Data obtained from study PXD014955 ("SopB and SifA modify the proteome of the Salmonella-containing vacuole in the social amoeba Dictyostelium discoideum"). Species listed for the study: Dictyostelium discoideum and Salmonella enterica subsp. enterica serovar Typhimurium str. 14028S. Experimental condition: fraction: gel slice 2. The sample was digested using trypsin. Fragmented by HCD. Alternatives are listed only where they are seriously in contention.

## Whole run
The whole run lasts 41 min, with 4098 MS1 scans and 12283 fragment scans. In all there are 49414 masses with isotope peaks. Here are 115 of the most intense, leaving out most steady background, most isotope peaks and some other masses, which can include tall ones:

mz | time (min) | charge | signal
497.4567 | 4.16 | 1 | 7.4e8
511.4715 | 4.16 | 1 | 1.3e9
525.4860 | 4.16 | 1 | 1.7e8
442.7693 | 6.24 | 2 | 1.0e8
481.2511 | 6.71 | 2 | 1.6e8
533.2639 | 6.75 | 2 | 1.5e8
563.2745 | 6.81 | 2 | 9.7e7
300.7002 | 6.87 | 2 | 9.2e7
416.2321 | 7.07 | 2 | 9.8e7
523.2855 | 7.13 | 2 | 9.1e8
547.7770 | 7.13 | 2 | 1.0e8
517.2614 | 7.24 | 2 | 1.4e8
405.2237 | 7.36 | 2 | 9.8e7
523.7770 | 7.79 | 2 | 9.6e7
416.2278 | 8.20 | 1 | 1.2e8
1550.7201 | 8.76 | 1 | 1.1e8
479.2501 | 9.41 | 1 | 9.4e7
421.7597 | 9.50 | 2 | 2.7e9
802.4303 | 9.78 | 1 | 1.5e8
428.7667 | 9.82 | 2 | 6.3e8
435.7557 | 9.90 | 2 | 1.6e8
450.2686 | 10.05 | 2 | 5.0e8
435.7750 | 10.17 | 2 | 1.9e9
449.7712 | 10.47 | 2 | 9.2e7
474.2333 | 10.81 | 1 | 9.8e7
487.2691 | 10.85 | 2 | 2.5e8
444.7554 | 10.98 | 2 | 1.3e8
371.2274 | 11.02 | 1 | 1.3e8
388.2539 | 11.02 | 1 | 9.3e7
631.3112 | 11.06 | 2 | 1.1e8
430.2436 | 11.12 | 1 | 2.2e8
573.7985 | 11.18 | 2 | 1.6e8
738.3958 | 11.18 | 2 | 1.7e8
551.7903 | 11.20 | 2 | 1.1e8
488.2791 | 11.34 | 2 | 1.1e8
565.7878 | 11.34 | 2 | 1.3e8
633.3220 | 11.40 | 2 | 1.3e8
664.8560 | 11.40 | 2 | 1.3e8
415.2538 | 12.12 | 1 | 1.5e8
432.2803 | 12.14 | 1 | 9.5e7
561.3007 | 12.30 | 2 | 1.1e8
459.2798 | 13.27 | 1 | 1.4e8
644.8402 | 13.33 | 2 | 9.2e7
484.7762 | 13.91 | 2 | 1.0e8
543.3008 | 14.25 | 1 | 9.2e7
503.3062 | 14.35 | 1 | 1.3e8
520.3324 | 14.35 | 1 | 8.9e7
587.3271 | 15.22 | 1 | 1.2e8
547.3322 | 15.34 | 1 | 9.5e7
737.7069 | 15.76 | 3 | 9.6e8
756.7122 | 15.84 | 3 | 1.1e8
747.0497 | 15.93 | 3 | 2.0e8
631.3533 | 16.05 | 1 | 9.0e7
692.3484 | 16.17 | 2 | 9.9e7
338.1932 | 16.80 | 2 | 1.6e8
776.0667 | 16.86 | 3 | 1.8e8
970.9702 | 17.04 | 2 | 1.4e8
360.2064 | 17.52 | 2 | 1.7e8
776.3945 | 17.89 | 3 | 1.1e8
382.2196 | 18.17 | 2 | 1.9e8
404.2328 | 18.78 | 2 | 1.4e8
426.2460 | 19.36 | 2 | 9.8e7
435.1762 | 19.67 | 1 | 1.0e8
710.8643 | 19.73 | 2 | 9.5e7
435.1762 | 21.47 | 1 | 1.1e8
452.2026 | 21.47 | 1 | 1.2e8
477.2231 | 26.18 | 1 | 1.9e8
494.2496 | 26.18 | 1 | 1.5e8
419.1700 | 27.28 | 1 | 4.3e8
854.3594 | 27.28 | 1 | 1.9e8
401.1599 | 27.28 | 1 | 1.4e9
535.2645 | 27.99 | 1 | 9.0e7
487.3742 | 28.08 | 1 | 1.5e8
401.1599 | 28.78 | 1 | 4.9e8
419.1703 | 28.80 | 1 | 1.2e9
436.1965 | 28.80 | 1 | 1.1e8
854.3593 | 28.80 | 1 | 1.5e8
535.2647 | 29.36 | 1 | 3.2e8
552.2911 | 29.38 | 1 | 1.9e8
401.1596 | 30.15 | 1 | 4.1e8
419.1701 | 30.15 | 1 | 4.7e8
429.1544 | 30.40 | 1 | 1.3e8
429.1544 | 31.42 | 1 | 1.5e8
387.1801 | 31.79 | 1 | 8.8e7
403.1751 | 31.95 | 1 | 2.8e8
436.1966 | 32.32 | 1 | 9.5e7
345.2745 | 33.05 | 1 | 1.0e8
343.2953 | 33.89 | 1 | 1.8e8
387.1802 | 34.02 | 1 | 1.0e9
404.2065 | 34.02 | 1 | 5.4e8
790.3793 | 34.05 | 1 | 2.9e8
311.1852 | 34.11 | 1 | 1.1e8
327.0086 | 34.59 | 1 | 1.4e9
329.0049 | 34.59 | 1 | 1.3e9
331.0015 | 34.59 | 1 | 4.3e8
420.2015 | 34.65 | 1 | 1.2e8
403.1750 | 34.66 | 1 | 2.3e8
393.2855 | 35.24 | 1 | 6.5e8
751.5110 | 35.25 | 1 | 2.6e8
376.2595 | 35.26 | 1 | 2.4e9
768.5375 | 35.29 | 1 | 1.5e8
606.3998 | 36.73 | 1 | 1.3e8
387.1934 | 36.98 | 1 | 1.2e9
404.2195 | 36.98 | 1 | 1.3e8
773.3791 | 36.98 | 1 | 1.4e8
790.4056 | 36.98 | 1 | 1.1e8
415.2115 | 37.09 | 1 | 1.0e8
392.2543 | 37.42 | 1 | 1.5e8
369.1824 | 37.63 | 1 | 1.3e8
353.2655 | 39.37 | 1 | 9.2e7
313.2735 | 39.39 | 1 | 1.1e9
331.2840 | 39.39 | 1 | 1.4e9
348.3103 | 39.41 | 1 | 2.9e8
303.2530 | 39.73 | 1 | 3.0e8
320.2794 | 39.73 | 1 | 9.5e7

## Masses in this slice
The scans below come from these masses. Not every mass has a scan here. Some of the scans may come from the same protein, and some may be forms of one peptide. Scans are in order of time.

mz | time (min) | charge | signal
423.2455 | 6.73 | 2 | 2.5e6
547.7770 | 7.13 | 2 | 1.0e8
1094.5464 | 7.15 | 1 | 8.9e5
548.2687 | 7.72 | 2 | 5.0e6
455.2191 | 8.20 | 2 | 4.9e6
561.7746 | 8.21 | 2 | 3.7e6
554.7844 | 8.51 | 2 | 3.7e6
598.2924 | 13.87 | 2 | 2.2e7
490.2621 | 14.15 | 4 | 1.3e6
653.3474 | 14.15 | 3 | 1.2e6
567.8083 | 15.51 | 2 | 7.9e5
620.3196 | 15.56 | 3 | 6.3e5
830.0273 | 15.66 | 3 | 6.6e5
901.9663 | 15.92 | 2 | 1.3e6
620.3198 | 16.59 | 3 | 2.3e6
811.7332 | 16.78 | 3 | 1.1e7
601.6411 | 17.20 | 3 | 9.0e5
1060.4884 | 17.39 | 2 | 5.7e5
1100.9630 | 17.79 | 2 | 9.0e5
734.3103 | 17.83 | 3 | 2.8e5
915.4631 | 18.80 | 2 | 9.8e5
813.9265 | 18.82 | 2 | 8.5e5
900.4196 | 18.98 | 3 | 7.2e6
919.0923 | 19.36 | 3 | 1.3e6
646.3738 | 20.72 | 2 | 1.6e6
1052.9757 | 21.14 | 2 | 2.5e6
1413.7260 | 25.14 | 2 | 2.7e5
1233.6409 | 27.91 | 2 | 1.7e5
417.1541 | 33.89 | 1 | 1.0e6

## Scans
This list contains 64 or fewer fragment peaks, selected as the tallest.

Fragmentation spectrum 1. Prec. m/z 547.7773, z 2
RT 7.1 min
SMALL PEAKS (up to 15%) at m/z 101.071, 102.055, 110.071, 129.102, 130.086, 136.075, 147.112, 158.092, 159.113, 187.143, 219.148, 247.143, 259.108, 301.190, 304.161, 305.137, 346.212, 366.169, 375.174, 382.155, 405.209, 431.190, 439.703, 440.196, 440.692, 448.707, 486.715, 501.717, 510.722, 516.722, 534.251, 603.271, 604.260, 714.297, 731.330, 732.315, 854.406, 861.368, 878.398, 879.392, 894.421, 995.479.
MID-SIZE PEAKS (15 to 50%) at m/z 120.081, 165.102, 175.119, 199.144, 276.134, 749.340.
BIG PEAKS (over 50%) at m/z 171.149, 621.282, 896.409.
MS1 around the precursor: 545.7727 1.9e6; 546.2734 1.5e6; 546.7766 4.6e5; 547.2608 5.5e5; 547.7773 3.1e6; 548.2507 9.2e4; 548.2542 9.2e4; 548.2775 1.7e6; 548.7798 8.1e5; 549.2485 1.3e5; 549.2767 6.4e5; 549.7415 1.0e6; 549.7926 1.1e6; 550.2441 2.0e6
Labelled peaks: 175.119 y1, 304.161 y2, 405.209 y3, 534.251 y4, 621.282 y5, 749.340 y6, 375.174 y6(2+), 896.409 y7, 448.707 y7(2+), 995.479 y8, 199.144 b2, 346.212 b3, 158.092 y1-NH3, 603.271 y5-H2O, 604.260 y5-NH3, 731.330 y6-H2O, 732.315 y6-NH3, 366.169 y6-H2O(2+), 878.398 y7-H2O, 439.703 y7-H2O(2+), 440.196 y7-NH3(2+), 171.149 a2, 219.148 int(VF-CO), 247.143 int(VF), 276.134 int(FQ), 101.071 Q immonium, 102.055 E immonium, 120.081 F immonium
Putative IDs: {"VVFQSETER": "99%"}
Source protein: Myosin-2 heavy chain (mhcA, P08799)

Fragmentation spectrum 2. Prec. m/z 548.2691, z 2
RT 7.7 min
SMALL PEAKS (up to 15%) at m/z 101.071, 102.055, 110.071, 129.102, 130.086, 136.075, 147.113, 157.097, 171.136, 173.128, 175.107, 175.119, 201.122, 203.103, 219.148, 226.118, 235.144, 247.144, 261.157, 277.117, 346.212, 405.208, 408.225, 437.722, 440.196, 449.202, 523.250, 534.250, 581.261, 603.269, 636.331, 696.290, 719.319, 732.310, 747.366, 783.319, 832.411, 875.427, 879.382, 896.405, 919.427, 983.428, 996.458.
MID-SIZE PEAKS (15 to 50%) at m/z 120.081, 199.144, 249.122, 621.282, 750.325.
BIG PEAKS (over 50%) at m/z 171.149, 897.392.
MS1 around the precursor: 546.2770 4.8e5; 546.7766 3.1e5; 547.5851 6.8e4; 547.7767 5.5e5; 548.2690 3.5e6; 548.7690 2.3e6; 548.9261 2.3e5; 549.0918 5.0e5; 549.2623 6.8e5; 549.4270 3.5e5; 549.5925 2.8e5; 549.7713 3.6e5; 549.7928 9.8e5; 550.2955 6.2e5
Relative to scan 1, the neutral mass is about 0.98 Da heavier. The peaks in common include that scan's b2, b3, y1, y3, y4 and y5. Shifted by that mass, divided by the ion's charge: that scan's y6 to 750.325, y7 to 897.392, y7(2+) to 449.202, y8 to 996.458.
Labelled peaks: 175.119 y1, 405.208 y3, 534.250 y4, 621.282 y5, 750.325 y6, 897.392 y7, 449.202 y7(2+), 996.458 y8, 199.144 b2, 346.212 b3, 603.269 y5-H2O, 732.310 y6-H2O, 879.382 y7-H2O, 440.196 y7-H2O(2+), 171.149 a2, 219.148 int(VF-CO), 247.144 int(VF), 249.122 int(FQ(+0.98)-CO), 277.117 int(FQ(+0.98)), 102.055 E immonium, 120.081 F immonium
Putative IDs: {"VVFQ(+0.98)SETER": "99%"}
Source protein: Myosin-2 heavy chain (mhcA, P08799)

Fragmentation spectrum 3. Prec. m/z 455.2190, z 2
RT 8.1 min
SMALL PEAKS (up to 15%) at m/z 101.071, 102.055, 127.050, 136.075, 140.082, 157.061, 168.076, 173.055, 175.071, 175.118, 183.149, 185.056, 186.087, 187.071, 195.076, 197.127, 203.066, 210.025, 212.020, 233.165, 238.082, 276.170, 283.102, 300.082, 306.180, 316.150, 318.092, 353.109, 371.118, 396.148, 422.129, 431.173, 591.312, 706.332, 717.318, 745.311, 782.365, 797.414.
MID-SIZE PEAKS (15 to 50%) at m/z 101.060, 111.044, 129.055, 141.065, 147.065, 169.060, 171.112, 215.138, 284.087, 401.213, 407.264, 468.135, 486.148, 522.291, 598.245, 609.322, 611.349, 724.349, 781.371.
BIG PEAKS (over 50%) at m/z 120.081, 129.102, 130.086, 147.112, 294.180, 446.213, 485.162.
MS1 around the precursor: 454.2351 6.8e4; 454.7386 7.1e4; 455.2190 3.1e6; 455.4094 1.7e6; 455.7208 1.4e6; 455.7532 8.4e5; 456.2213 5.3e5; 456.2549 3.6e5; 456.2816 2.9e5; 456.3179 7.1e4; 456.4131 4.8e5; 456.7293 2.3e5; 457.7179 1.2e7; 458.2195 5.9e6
Labelled peaks: 147.112 y1, 294.180 y2, 407.264 y3, 522.291 y4, 609.322 y5, 724.349 y6, 781.371 y7, 186.087 b2, 129.102 y1-H2O, 130.086 y1-NH3, 276.170 y2-H2O, 591.312 y5-H2O, 706.332 y6-H2O, 168.076 b2-H2O, 169.060 b2-NH3, 283.102 b3-H2O, 284.087 b3-NH3, 371.118 b4-NH3, 485.162 b5-H2O, 486.148 b5-NH3, 598.245 b6-H2O, 745.311 b7-H2O, 101.071 a1, 446.213 precursor-H2O(2+), 173.055 int(GD), 175.071 int(DS-CO), 185.056 int(DS-H2O), 203.066 int(DS), 300.082 int(DSD-H2O), 316.150 int(SDL), 318.092 int(DSD), 431.173 int(DSDL), 120.081 F immonium
Putative IDs: {"QGDSDLFK": "99%"}
Source protein: Myosin-2 heavy chain (mhcA, P08799)

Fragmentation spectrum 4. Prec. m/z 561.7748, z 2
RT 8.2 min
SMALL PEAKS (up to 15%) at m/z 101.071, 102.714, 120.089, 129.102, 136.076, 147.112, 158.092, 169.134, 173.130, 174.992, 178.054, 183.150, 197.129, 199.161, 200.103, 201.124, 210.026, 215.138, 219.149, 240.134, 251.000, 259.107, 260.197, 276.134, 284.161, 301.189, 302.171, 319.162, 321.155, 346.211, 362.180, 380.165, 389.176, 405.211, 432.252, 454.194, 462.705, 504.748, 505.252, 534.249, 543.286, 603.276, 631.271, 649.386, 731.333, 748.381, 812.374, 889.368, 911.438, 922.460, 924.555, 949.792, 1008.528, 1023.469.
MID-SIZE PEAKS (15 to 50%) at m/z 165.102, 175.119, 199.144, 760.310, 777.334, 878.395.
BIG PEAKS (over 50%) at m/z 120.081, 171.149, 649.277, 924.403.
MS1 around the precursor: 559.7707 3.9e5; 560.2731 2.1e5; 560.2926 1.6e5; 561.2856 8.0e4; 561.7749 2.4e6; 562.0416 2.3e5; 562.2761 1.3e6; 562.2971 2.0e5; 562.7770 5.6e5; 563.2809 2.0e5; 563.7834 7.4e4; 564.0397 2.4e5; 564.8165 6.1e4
Compared with scan 1, this peptide measures about 28.00 Da heavier. Shared peaks include scan 1's b2, b3, y1, y3 and y4. Moved by the same mass, divided by the ion's charge: scan 1's y5 to 649.277, y6 to 777.334, y6(2+) to 389.176, y7 to 924.403, y7(2+) to 462.705.
Labelled peaks: 175.119 y1, 405.211 y3, 534.249 y4, 649.277 y5, 777.334 y6, 389.176 y6(2+), 924.403 y7, 462.705 y7(2+), 1023.469 y8, 199.144 b2, 346.211 b3, 158.092 y1-NH3, 631.271 y5-H2O, 760.310 y6-NH3, 380.165 y6-H2O(2+), 454.194 y7-NH3(2+), 171.149 a2, 276.134 int(FQ), 101.071 Q immonium, 120.081 F immonium
Putative IDs: {"VVFQS(+27.99)ETER": "90%"}
Source protein: Myosin-2 heavy chain (mhcA, P08799)

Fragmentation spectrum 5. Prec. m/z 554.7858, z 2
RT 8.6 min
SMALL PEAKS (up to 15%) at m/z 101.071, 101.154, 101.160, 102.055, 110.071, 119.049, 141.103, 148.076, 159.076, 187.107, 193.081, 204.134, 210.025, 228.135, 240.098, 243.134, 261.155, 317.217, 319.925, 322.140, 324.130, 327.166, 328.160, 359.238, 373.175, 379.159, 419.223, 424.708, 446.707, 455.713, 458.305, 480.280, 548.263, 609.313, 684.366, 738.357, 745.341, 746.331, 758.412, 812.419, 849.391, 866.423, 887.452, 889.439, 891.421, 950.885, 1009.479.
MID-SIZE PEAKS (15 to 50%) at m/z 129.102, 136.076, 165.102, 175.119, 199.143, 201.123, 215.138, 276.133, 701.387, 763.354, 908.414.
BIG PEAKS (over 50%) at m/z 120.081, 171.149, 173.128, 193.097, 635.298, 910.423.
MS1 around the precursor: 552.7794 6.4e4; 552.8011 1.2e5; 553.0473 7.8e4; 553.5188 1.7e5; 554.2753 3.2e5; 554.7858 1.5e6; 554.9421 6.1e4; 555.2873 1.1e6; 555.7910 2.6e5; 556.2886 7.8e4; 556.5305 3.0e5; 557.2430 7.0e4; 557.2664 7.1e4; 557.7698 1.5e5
Against scan 1, this peptide measures about 14.02 Da heavier. The peaks in common include scan 1's b2 and y1. Moved by the same mass: scan 1's y3 to 419.223, y4 to 548.263, y5 to 635.298, y6 to 763.354, y7 to 910.423.
Labelled peaks: 175.119 y1, 419.223 y3, 548.263 y4, 635.298 y5, 763.354 y6, 910.423 y7, 455.713 y7(2+), 1009.479 y8, 199.143 b2, 745.341 y6-H2O, 746.331 y6-NH3, 373.175 y6-H2O(2+), 446.707 y7-H2O(2+), 171.149 a2, 276.133 int(FQ), 101.071 Q immonium, 102.055 E immonium, 120.081 F immonium
Putative IDs: {"VVFQSETE(+14.02)R": "85%"}
Source protein: Myosin-2 heavy chain (mhcA, P08799)

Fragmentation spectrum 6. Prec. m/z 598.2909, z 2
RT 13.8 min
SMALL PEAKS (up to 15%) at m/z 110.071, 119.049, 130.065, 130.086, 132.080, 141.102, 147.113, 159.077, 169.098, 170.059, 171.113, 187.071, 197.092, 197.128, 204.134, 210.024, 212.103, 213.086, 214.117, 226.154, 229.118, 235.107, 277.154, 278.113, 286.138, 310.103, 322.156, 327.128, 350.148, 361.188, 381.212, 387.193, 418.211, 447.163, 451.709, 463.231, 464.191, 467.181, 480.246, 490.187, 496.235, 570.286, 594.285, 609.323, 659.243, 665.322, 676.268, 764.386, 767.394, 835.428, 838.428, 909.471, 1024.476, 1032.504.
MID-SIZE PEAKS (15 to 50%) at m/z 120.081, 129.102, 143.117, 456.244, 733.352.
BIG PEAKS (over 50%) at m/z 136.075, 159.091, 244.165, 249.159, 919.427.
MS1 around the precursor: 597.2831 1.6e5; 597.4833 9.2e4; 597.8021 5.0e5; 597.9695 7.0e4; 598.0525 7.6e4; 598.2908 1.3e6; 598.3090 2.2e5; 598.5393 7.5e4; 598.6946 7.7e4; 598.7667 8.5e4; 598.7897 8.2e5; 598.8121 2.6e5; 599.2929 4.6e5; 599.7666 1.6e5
Labelled peaks: 147.113 y1, 244.165 y2, 456.244 y4, 570.286 y5, 733.352 y6, 919.427 y7, 1032.504 y8, 277.154 b2, 463.231 b3, 129.102 y1-H2O, 130.086 y1-NH3, 226.154 y2-H2O, 451.709 y7-NH3(2+), 249.159 a2, 212.103 int(NP), 213.086 int(PD), 278.113 int(YN), 322.156 int(WY-CO), 327.128 int(NPD), 350.148 int(WY), 464.191 int(WYN), 136.075 Y immonium, 159.091 W immonium
Putative IDs: {"YIWYNPDPK": "99%"}
Source protein: Myosin-2 heavy chain (mhcA, P08799)
Likely interfering peptide: GLDAASALDYAK/2 at m/z 597.80, with 171.113 b2, 286.138 b3, 381.212 y3, 496.235 y4, 609.323 y5, 767.394 y7, 838.428 y8, 909.471 y9

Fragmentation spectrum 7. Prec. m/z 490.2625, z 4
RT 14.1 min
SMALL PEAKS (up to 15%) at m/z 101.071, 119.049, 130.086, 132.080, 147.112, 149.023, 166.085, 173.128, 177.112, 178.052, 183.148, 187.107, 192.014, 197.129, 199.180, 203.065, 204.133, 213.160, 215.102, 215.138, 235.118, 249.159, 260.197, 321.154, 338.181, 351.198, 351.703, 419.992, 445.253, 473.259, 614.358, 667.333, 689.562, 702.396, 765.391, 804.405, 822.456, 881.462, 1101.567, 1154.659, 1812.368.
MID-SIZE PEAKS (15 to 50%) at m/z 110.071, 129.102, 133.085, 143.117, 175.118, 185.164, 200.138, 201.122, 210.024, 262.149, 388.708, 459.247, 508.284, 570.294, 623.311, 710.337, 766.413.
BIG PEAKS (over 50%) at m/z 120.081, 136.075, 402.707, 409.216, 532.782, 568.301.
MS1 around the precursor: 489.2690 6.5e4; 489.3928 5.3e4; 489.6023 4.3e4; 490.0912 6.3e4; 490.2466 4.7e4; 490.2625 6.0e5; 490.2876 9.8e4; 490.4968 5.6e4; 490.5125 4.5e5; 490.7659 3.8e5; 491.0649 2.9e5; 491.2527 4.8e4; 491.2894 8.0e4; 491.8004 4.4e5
Labelled peaks: 175.118 y1, 338.181 y2, 409.216 y3, 508.284 y4, 623.311 y5, 710.337 y6, 570.294 b5, 804.405 b7, 402.707 b7(2+), 459.247 b8(2+), 532.782 b9(2+), 568.301 b10(2+), 321.154 y2-NH3, 173.128 int(IS-CO), 187.107 int(DV-CO), 201.122 int(IS), 203.065 int(SD), 215.102 int(DV), 235.118 int(PH), 110.071 H immonium, 120.081 F immonium, 136.075 Y immonium
Putative IDs: {"RNEVAPHIFAISDVAYR": "99%"}
Source protein: Myosin-2 heavy chain (mhcA, P08799)

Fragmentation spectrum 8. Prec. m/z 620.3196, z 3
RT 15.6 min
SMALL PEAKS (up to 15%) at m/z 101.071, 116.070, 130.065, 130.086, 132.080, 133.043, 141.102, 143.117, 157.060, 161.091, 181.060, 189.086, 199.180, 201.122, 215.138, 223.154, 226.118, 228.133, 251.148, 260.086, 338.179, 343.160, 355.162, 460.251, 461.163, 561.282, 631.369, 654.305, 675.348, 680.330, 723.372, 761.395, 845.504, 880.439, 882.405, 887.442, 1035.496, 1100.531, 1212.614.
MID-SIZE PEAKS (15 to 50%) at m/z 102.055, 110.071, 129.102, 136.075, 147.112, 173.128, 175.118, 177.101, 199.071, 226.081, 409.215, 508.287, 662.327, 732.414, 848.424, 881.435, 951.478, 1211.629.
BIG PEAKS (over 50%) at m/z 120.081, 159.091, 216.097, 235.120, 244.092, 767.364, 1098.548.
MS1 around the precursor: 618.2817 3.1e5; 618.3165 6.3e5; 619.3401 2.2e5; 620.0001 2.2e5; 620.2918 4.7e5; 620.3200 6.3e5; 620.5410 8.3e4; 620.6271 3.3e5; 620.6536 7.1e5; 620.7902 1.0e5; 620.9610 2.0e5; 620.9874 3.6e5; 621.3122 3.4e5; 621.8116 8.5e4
Relative to scan 7, this peptide measures about 99.08 Da lighter. Recurring here: that scan's y1, y2, y3 and y4.
Labelled peaks: 175.118 y1, 338.179 y2, 409.215 y3, 508.287 y4, 680.330 y5, 767.364 y6, 880.439 y7, 951.478 y8, 1098.548 y9, 1211.629 y10, 723.372 y12(2+), 244.092 b2, 343.160 b3, 761.395 b7, 662.327 y5-H2O, 226.081 b2-H2O, 216.097 a2, 173.128 int(IS-CO), 201.122 int(IS), 223.154 int(HI-CO), 251.148 int(HI), 260.086 int(SD(+57.02)), 102.055 E immonium, 110.071 H immonium, 120.081 F immonium, 136.075 Y immonium
Putative IDs: {"NEVAPHIFAISD(+57.02)VAYR": "90%"}
Source protein: Myosin-2 heavy chain (mhcA, P08799)

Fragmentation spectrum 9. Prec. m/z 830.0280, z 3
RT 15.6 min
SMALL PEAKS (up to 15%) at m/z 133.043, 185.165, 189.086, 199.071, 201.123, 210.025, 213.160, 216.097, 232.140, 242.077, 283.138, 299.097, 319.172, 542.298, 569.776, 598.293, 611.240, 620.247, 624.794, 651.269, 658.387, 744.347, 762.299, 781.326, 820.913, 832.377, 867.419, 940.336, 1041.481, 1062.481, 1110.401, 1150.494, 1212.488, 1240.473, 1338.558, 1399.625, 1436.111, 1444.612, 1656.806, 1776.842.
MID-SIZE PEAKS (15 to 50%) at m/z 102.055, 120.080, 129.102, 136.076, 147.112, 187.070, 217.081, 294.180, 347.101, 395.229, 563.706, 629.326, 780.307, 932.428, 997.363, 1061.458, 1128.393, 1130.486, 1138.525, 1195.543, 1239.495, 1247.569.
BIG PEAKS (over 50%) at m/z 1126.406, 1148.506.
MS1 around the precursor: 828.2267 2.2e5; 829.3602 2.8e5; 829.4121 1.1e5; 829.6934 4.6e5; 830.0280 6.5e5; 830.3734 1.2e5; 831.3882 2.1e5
Labelled peaks: 147.112 y1, 294.180 y2, 395.229 y3, 542.298 y4, 629.326 y5, 744.347 y6, 932.428 y8, 1148.506 y10, 1247.569 y11, 651.269 b5, 780.307 b6, 940.336 b7, 997.363 b8, 1126.406 b9, 563.706 b9(2+), 1239.495 b10, 620.247 b10(2+), 1338.558 b11, 129.102 y1-H2O, 1130.486 y10-H2O, 762.299 b6-H2O, 611.240 b10-H2O(2+), 102.055 a1, 185.165 int(IV-CO), 187.070 int(GE), 189.086 int(TS), 199.071 int(SE-H2O), 213.160 int(IV), 217.081 int(SE), 347.101 int(EC(+57.02)G), 120.080 F immonium, 133.043 C(cam) immonium, 136.076 Y immonium
Putative IDs: {"ERDSYEC(+57.02)GEIVSETSDSFTFK via the M+2 peak": "99%"}
Source protein: Myosin-2 heavy chain (mhcA, P08799)

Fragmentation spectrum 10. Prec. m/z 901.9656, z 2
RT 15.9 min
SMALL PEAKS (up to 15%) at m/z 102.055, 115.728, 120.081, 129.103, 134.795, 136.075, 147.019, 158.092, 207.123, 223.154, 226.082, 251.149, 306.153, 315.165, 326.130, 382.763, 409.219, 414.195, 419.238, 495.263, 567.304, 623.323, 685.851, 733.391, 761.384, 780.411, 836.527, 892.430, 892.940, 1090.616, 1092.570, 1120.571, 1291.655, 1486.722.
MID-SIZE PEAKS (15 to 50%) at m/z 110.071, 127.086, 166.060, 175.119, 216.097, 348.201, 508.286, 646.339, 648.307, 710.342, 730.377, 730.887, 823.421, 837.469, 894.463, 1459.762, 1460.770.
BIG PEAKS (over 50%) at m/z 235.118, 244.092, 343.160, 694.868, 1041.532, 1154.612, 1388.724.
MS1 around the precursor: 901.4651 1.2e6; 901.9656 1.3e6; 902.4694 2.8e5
Labelled peaks: 175.119 y1, 409.219 y3, 508.286 y4, 710.342 y6, 823.421 y7, 894.463 y8, 1041.532 y9, 1154.612 y10, 646.339 y11(2+), 1388.724 y12, 694.868 y12(2+), 1459.762 y13, 730.377 y13(2+), 244.092 b2, 343.160 b3, 414.195 b4, 648.307 b6, 761.384 b7, 1092.570 b10, 158.092 y1-NH3, 226.082 b2-H2O, 326.130 b3-NH3, 216.097 a2, 315.165 a3, 733.391 a7, 892.940 precursor-NH3(2+), 207.123 int(PH-CO), 223.154 int(HI-CO), 235.118 int(PH), 251.149 int(HI), 306.153 int(APH), 348.201 int(PHI), 419.238 int(APHI), 102.055 E immonium, 110.071 H immonium, 120.081 F immonium, 136.075 Y immonium, 1460.770 y13 M+1
Putative IDs: {"NEVAPHIFAISDVAYR via the M+1 peak": "99%"}
Source protein: Myosin-2 heavy chain (mhcA, P08799)

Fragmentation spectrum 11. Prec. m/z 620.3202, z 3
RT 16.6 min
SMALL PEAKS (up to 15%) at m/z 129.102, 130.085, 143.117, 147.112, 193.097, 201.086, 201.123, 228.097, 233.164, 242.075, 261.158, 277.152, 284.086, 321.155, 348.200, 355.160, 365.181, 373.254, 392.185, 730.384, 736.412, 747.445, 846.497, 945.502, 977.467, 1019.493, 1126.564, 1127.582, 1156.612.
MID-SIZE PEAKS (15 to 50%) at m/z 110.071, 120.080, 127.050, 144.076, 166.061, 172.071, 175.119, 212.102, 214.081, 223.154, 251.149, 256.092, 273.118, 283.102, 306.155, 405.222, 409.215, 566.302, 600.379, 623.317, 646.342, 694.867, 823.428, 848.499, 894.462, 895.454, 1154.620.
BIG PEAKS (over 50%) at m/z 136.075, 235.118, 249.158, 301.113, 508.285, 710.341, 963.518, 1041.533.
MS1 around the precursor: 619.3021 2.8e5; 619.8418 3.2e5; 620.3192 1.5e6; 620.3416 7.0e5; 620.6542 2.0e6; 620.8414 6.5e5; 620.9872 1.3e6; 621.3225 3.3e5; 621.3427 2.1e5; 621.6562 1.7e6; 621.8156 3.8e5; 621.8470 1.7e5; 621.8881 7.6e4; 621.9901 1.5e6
The same precursor as scan 8. A modification may sit on another residue here, which would move the fragments between the two sites. Recurring here: scan 8's y1, y3 and y4.
Labelled peaks: 175.119 y1, 409.215 y3, 508.285 y4, 623.317 y5, 710.341 y6, 823.428 y7, 894.462 y8, 1041.533 y9, 1154.620 y10, 646.342 y11(2+), 694.867 y12(2+), 730.384 y13(2+), 172.071 b1, 301.113 b2, 321.155 y2-NH3, 283.102 b2-H2O, 284.086 b2-NH3, 1019.493 b9-NH3, 566.302 b10-H2O(2+), 144.076 a1, 273.118 a2, 201.123 int(IS), 223.154 int(HI-CO), 233.164 int(IF-CO), 235.118 int(PH), 251.149 int(HI), 261.158 int(IF), 306.155 int(APH), 348.200 int(PHI), 405.222 int(VAPH), 110.071 H immonium, 120.080 F immonium, 136.075 Y immonium
Putative IDs: {"(+57.02)-NEVAPHIFAISDVAYR": "75%", "NE(+57.02)VAPHIFAISDVAYR": "10%"}
Localization is not certain.
Source protein: Myosin-2 heavy chain (mhcA, P08799)

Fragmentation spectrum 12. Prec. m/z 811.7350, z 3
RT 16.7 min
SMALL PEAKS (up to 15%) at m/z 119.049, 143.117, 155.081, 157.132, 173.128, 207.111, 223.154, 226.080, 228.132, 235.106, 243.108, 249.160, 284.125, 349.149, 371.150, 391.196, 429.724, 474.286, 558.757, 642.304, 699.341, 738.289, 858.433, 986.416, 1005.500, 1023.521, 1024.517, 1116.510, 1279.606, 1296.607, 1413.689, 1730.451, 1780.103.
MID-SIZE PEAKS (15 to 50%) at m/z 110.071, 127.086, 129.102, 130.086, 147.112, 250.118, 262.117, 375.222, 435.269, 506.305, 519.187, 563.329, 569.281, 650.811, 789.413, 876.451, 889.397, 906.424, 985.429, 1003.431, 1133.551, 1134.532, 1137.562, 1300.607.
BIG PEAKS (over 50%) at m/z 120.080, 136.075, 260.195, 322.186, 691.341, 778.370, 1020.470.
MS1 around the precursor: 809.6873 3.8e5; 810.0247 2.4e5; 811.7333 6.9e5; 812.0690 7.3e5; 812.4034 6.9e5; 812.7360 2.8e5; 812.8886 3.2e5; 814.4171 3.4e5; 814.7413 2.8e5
Labelled peaks: 147.112 y1, 260.195 y2, 375.222 y3, 474.286 y4, 691.341 y6, 778.370 y7, 906.424 y8, 1020.470 y9, 1133.551 y10, 1296.607 y11, 322.186 b3, 435.269 b4, 506.305 b5, 563.329 b6, 789.413 b8, 876.451 b9, 1023.521 b10, 1137.562 b11, 569.281 b11(2+), 1300.607 b12, 650.811 b12(2+), 1413.689 b13, 129.102 y1-H2O, 130.086 y1-NH3, 889.397 y8-NH3, 1003.431 y9-NH3, 558.757 y10-NH3(2+), 1279.606 y11-NH3, 1116.510 y20-NH3(2+), 858.433 b9-H2O, 429.724 b9-H2O(2+), 1005.500 b10-H2O, 642.304 b12-NH3(2+), 157.132 a2, 127.086 int(GP-CO), 155.081 int(GP), 207.111 int(SF-CO), 228.132 int(LN), 235.106 int(SF), 243.108 int(NQ), 262.117 int(FN), 284.125 int(GPE), 349.149 int(SFN), 371.150 int(GPES), 391.196 int(NYL), 110.071 H immonium, 120.080 F immonium, 136.075 Y immonium, 1024.517 b10 M+1
Putative IDs: {"ALHLAGPESFNYLNQSGC(+57.02)VDIK": "99%"}
Source protein: Myosin-2 heavy chain (mhcA, P08799)

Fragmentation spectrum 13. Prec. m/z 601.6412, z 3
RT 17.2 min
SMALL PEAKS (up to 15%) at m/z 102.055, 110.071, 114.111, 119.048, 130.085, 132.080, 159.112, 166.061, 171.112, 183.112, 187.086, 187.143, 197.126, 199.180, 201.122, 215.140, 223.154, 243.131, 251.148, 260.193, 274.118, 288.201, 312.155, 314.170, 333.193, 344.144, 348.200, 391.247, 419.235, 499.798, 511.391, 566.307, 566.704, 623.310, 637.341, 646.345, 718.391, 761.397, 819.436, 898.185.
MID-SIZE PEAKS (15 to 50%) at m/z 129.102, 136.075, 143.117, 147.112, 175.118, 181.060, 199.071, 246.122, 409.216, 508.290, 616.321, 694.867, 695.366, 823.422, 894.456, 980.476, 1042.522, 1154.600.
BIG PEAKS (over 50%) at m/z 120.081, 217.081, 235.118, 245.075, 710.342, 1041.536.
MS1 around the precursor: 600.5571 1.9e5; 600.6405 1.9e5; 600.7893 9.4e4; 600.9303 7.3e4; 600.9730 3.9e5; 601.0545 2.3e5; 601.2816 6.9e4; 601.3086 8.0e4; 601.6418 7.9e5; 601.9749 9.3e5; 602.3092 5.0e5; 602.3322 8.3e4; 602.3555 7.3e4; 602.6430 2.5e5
Compared with scan 8, this peptide measures about 56.04 Da lighter. The peaks in common include scan 8's y1, y3 and y4.
Labelled peaks: 175.118 y1, 409.216 y3, 508.290 y4, 623.310 y5, 312.155 y5(2+), 710.342 y6, 823.422 y7, 894.456 y8, 1041.536 y9, 1154.600 y10, 646.345 y11(2+), 694.867 y12(2+), 245.075 b2, 344.144 b3, 980.476 b9, 637.341 y11-H2O(2+), 217.081 a2, 143.117 int(VA-CO), 171.112 int(VA), 183.112 int(IS-H2O), 201.122 int(IS), 223.154 int(HI-CO), 235.118 int(PH), 251.148 int(HI), 348.200 int(PHI), 419.235 int(APHI), 566.307 int(PHIFA), 102.055 E immonium, 110.071 H immonium, 120.081 F immonium, 136.075 Y immonium, 695.366 y12(2+) M+1
Putative IDs: {"N(+0.98)EVAPHIFAISDVAYR": "98%"}
Source protein: Myosin-2 heavy chain (mhcA, P08799)

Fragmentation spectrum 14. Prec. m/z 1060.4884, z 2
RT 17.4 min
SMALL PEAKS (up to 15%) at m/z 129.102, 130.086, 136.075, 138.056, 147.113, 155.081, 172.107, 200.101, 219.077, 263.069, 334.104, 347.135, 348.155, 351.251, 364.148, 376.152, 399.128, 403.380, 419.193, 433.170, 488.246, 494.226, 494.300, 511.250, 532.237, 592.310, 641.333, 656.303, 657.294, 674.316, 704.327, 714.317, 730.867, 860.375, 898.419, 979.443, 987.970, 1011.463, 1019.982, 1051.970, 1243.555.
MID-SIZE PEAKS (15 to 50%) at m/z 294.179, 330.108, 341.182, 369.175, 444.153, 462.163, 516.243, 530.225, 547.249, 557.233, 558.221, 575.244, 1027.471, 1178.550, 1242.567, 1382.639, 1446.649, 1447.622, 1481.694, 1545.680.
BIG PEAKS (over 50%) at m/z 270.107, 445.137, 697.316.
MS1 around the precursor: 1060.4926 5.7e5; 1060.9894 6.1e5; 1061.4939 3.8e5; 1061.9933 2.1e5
Labelled peaks: 147.113 y1, 294.179 y2, 494.300 y4, 641.333 y5, 898.419 y7, 1027.471 y8, 1242.567 y10, 1446.649 y12, 200.101 b2, 347.135 b3, 462.163 b4, 575.244 b5, 674.316 b6, 129.102 y1-H2O, 130.086 y1-NH3, 330.108 b3-NH3, 444.153 b4-H2O, 445.137 b4-NH3, 511.250 b5-CH4SO, 557.233 b5-H2O, 558.221 b5-NH3, 656.303 b6-H2O, 657.294 b6-NH3, 714.317 b7-NH3, 172.107 a2, 547.249 a5, 1051.970 precursor-NH3(2+), 219.077 int(AM(+15.99)), 263.069 int(M(+15.99)D), 334.104 int(AM(+15.99)D), 348.155 int(M(+15.99)SI), 376.152 int(M(+15.99)DI)
Putative IDs: {"QAM(+15.99)DIVGFSQEEQM(+15.99)SIFK": "99%"}
Source protein: Myosin-2 heavy chain (mhcA, P08799)

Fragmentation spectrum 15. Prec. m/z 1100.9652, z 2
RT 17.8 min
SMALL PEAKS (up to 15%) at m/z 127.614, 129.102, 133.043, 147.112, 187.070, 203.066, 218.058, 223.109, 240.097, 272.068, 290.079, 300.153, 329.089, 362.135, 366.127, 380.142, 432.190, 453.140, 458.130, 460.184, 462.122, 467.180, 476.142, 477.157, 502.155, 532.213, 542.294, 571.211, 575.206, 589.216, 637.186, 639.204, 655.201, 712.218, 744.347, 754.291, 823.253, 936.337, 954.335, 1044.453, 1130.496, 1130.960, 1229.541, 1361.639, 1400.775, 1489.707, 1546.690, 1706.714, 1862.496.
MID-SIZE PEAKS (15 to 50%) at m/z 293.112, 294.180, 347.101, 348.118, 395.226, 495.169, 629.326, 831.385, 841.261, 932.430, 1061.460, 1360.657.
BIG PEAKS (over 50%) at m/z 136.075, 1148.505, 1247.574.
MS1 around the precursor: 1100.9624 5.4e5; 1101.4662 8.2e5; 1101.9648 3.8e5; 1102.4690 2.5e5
Labelled peaks: 147.112 y1, 294.180 y2, 395.226 y3, 542.294 y4, 629.326 y5, 744.347 y6, 831.385 y7, 932.430 y8, 1148.505 y10, 1247.574 y11, 1360.657 y12, 1489.707 y13, 203.066 b2, 366.127 b3, 495.169 b4, 655.201 b5, 712.218 b6, 841.261 b7, 129.102 y1-H2O, 1044.453 y9-NH3, 1130.496 y10-H2O, 348.118 b3-H2O, 477.157 b4-H2O, 637.186 b5-H2O, 823.253 b7-H2O, 936.337 b8-H2O, 187.070 int(GE), 218.058 int(C(+57.02)G), 272.068 int(EC(+57.02)-H2O), 290.079 int(EC(+57.02)), 293.112 int(YE), 300.153 int(GEI), 329.089 int(EC(+57.02)G-H2O), 347.101 int(EC(+57.02)G), 362.135 int(SYE-H2O), 380.142 int(SYE), 453.140 int(YEC(+57.02)), 460.184 int(C(+57.02)GEI), 476.142 int(EC(+57.02)GE), 133.043 C(cam) immonium, 136.075 Y immonium
Putative IDs: {"DSYEC(+57.02)GEIVSETSDSFTFK": "99%"}
Source protein: Myosin-2 heavy chain (mhcA, P08799)

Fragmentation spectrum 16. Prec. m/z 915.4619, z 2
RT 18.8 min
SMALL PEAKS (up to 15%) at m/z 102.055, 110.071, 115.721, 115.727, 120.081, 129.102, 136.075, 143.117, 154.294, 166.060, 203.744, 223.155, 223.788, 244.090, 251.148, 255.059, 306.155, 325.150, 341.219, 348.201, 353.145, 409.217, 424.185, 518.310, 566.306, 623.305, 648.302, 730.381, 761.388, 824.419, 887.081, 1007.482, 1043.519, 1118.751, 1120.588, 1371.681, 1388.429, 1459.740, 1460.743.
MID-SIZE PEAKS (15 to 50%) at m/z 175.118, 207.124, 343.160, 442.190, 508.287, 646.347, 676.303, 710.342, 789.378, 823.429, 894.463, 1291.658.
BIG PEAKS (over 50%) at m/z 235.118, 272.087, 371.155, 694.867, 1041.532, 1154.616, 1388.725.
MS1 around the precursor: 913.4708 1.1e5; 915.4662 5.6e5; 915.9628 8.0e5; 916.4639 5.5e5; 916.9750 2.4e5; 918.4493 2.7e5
Against scan 8, the neutral mass is about 29.03 Da lighter. Shared peaks include scan 8's y1, y3 and y4.
Labelled peaks: 175.118 y1, 409.217 y3, 508.287 y4, 623.305 y5, 710.342 y6, 823.429 y7, 894.463 y8, 1041.532 y9, 1154.616 y10, 1291.658 y11, 646.347 y11(2+), 1388.725 y12, 694.867 y12(2+), 730.381 y13(2+), 272.087 b2, 371.155 b3, 442.190 b4, 676.303 b6, 789.378 b7, 1007.482 b9, 255.059 b2-NH3, 353.145 b3-H2O, 424.185 b4-H2O, 244.090 a2, 343.160 a3, 648.302 a6, 761.388 a7, 207.124 int(PH-CO), 223.155 int(HI-CO), 235.118 int(PH), 251.148 int(HI), 306.155 int(APH), 348.201 int(PHI), 566.306 int(PHIFA), 102.055 E immonium, 110.071 H immonium, 120.081 F immonium, 136.075 Y immonium
Putative IDs: {"(+27.99)-NEVAPHIFAISDVAYR": "80%"}
Source protein: Myosin-2 heavy chain (mhcA, P08799), if the peptide is right

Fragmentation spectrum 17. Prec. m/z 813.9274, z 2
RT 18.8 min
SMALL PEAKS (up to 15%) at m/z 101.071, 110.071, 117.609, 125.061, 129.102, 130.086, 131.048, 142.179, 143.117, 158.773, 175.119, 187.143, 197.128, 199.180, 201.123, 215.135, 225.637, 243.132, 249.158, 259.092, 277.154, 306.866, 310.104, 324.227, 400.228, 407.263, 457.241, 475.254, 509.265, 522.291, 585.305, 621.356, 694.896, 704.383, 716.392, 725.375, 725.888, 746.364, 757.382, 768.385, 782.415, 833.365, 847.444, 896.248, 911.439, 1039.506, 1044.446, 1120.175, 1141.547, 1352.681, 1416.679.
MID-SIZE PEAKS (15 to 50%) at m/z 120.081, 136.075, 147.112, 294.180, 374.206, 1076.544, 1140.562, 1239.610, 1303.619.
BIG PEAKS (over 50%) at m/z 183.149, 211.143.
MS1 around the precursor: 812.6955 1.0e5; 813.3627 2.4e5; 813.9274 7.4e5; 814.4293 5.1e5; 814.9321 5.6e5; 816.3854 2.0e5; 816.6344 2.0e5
Labelled peaks: 147.112 y1, 294.180 y2, 407.263 y3, 522.291 y4, 621.356 y5, 768.385 y6, 911.439 y7, 1039.506 y8, 1140.562 y9, 1303.619 y10, 757.382 y12(2+), 211.143 b2, 324.227 b3, 716.392 b6, 129.102 y1-H2O, 130.086 y1-NH3, 277.154 y2-NH3, 183.149 a2, 374.206 int(PIY), 475.254 int(PIYT), 746.364 int(PIYTQE(+14.02)), 101.071 Q immonium, 120.081 F immonium, 136.075 Y immonium
Putative IDs: {"IPIYTQE(+14.02)M(+15.99)VDIFK": "90%"}
Source protein: Myosin-2 heavy chain (mhcA, P08799)

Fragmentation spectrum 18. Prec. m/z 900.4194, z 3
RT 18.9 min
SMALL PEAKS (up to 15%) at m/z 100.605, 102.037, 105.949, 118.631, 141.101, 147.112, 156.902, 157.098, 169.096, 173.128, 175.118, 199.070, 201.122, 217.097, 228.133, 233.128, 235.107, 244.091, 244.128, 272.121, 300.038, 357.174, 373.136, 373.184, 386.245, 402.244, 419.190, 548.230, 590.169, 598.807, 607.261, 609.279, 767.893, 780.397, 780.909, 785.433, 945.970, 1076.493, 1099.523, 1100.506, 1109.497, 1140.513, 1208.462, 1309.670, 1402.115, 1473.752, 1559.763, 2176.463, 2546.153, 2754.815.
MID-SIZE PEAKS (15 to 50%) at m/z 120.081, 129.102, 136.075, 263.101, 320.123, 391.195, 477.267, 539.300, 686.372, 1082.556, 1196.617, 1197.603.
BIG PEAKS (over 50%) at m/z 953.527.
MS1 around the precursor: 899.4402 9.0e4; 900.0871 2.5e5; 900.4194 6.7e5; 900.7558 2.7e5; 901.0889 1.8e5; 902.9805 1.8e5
Labelled peaks: 175.118 y1, 402.244 y3, 539.300 y4, 686.372 y5, 785.433 y6, 953.527 y8, 477.267 y8(2+), 1082.556 y9, 1196.617 y10, 598.807 y10(2+), 780.397 y13(2+), 1140.513 y19(2+), 263.101 b2, 320.123 b3, 419.190 b4, 548.230 b5, 1208.462 b11-H2O, 235.107 a2, 391.195 a4, 141.101 int(PA-CO), 169.096 int(PA), 173.128 int(LS-CO), 201.122 int(LS), 228.133 int(LN), 244.091 int(NE), 272.121 int(DGV), 357.174 int(LNE), 120.081 F immonium, 136.075 Y immonium
Putative IDs: {"FDGVEDM(+15.99)SELSYLNEPAVFHNLR via the M+1 peak": "99%"}
Source protein: Myosin-2 heavy chain (mhcA, P08799)

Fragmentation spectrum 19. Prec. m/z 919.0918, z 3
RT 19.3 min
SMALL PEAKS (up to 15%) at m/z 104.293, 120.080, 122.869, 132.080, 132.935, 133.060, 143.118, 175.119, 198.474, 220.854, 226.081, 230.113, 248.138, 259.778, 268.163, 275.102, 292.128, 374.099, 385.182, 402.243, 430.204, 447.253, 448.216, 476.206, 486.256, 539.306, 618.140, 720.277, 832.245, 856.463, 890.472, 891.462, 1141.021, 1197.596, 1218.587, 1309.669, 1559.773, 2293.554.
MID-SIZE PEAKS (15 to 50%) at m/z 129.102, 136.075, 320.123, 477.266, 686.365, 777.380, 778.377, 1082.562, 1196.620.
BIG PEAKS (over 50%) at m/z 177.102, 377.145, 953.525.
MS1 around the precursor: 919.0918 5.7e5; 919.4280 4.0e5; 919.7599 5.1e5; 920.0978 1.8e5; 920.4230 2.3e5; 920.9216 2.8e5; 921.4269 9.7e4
Labelled peaks: 175.119 y1, 402.243 y3, 539.306 y4, 686.365 y5, 856.463 y7, 953.525 y8, 477.266 y8(2+), 1082.562 y9, 1196.620 y10, 1309.669 y11, 1559.773 y13, 1218.587 y21(2+), 320.123 b2, 377.145 b3, 476.206 b4, 720.277 b6, 177.102 a1, 292.128 a2, 448.216 a4, 268.163 int(PAV), 120.080 F immonium, 136.075 Y immonium
Putative IDs: {"(+57.02)-FDGVEDM(+15.99)SELSYLNEPAVFHNLR": "65%", "FD(+57.02)GVEDM(+15.99)SELSYLNEPAVFHNLR": "5%"}
Localization is not certain.
Source protein: Myosin-2 heavy chain (mhcA, P08799), if the peptide is right

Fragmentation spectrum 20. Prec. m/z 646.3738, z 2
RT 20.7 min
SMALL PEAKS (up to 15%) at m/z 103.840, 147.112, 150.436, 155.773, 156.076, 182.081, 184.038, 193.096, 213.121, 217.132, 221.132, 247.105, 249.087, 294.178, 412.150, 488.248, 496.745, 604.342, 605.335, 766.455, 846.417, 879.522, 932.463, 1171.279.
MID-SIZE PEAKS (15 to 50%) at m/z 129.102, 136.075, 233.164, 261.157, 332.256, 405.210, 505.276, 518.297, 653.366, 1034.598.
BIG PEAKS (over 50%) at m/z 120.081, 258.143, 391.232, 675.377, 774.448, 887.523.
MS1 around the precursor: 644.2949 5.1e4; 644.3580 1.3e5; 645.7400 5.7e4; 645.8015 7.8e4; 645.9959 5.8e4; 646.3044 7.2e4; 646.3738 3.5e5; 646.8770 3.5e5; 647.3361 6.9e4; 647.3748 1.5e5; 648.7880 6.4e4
Labelled peaks: 147.112 y1, 294.178 y2, 391.232 y3, 505.276 y4, 604.342 y5, 675.377 y6, 774.448 y7, 887.523 y8, 1034.598 y9, 258.143 b3, 405.210 b4, 518.297 b5, 129.102 y1-H2O, 488.248 y4-NH3, 233.164 int(LF-CO), 261.157 int(LF), 120.081 F immonium
Putative IDs: {"SGLFLVAVNPFK": "99%"}
Source protein: Myosin-2 heavy chain (mhcA, P08799)

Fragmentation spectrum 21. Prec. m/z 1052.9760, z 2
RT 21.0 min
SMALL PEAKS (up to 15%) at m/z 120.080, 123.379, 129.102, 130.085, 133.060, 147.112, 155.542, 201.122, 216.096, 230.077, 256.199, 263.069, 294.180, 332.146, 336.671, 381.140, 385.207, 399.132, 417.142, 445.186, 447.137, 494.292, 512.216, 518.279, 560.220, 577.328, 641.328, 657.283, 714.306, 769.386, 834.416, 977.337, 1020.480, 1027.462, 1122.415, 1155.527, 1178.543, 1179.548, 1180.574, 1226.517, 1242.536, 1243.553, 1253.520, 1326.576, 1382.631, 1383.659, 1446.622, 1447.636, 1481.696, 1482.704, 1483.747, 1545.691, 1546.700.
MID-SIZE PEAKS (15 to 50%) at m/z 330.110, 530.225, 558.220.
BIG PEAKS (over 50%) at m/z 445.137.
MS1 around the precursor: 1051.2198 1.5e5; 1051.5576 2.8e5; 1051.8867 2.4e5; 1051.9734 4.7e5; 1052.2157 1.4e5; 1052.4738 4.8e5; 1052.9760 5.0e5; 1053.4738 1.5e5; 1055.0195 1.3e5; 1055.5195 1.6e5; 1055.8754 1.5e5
Compared with scan 14, this peptide measures about 15.02 Da lighter. Recurring here: scan 14's y1, y2, y4, y5 and y8.
Labelled peaks: 147.112 y1, 294.180 y2, 494.292 y4, 641.328 y5, 769.386 y6, 1027.462 y8, 1243.553 y10, 1447.636 y12, 1546.700 y13, 129.102 y1-H2O, 130.085 y1-NH3, 577.328 y5-CH4SO, 1179.548 y10-CH4SO, 1226.517 y10-NH3, 1482.704 y13-CH4SO, 1446.622 b13-H2O, 120.080 F immonium
Putative IDs: {"QAMDIVGFSQ(+0.98)EEQM(+15.99)SIFK": "60%"}
Source protein: Myosin-2 heavy chain (mhcA, P08799), if the peptide is right

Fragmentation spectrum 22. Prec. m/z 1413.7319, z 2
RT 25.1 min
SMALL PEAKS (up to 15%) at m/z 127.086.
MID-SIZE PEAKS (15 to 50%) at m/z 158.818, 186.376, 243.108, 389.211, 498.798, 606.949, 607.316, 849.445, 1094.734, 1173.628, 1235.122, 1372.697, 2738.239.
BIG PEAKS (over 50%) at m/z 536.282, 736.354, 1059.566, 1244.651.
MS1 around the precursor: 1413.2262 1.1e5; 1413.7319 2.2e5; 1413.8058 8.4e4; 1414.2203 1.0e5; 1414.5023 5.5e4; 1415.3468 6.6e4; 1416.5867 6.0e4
Labelled peaks: 389.211 y4, 536.282 y5, 607.316 y6, 736.354 y7, 849.445 y8, 1059.566 y10, 1173.628 y11, 1244.651 y12, 1372.697 y13, 243.108 b2
Putative IDs: {"NQANGSGVLEQQILQANPILEAFGNAK via the M+2 peak": "50%", "NQAN(+0.98)GSGVLEQQILQANPILEAFGNAK via the M+1 peak": "35%"}
Deamidation and a 13C precursor both add about 1 Da.
Source protein: Myosin-2 heavy chain (mhcA, P08799)

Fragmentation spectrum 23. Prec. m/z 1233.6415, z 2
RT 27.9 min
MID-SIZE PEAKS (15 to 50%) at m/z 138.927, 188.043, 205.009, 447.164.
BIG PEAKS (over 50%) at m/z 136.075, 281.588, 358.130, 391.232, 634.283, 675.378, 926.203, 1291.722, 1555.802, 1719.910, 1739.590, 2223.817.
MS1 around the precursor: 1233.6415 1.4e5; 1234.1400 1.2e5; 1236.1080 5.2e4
Labelled peaks: 391.232 y3, 675.378 y6, 1291.722 y12, 634.283 b5, 136.075 Y immonium
Putative IDs: {"YNQDLIYTYSGLFLVAVNPFK via the M+1 peak": "60%"}
Source protein: Myosin-2 heavy chain (mhcA, P08799), if the peptide is right

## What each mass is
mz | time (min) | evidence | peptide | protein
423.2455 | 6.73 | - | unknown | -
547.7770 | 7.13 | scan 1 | VVFQSETER | mhcA
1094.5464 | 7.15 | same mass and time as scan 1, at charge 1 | VVFQSETER | mhcA
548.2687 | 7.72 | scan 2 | VVFQ(+0.98)SETER | mhcA
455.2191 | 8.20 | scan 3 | QGDSDLFK | mhcA
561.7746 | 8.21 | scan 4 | VVFQS(+27.99)ETER | mhcA
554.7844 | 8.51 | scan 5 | VVFQSETE(+14.02)R | mhcA
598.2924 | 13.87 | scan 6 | YIWYNPDPK | mhcA
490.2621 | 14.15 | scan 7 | RNEVAPHIFAISDVAYR | mhcA
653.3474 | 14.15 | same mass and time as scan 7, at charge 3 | RNEVAPHIFAISDVAYR | mhcA
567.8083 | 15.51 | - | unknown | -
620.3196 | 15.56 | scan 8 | NEVAPHIFAISD(+57.02)VAYR | mhcA
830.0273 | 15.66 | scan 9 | ERDSYEC(+57.02)GEIVSETSDSFTFK via the M+2 peak | mhcA
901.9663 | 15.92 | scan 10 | NEVAPHIFAISDVAYR via the M+1 peak | mhcA
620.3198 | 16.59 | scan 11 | (+57.02)-NEVAPHIFAISDVAYR (site uncertain) | mhcA
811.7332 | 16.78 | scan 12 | ALHLAGPESFNYLNQSGC(+57.02)VDIK | mhcA
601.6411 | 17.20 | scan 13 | N(+0.98)EVAPHIFAISDVAYR | mhcA
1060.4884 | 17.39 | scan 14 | QAM(+15.99)DIVGFSQEEQM(+15.99)SIFK | mhcA
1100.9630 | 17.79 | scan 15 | DSYEC(+57.02)GEIVSETSDSFTFK | mhcA
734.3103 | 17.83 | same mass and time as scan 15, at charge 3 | DSYEC(+57.02)GEIVSETSDSFTFK | mhcA
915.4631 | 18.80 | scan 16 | (+27.99)-NEVAPHIFAISDVAYR (uncertain) | mhcA, if the peptide is right
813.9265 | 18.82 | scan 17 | IPIYTQE(+14.02)M(+15.99)VDIFK | mhcA
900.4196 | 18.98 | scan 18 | FDGVEDM(+15.99)SELSYLNEPAVFHNLR via the M+1 peak | mhcA
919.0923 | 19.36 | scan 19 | (+57.02)-FDGVEDM(+15.99)SELSYLNEPAVFHNLR (uncertain) | mhcA, if the peptide is right
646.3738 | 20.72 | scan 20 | SGLFLVAVNPFK | mhcA
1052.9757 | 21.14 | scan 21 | QAMDIVGFSQ(+0.98)EEQM(+15.99)SIFK (uncertain) | mhcA, if the peptide is right
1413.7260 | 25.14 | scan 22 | NQANGSGVLEQQILQANPILEAFGNAK via the M+2 peak (uncertain) | mhcA
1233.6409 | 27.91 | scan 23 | YNQDLIYTYSGLFLVAVNPFK via the M+1 peak (uncertain) | mhcA, if the peptide is right
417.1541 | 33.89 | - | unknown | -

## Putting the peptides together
- Scans 1, 2, 3, 4, 5, 6, 7, 8, 9, 10, 11, 12, 13, 14, 15, 17, 18, 20 and 22: 13 peptides of Myosin-2 heavy chain (mhcA, P08799). These scans cover residues 19-26, 34-63, 85-107, 119-130, 132-144, 148-164, 203-229, 268-276, 295-316 and 329-346 of its 2116 residues. Scans 16, 19, 21 and 23 may belong here too.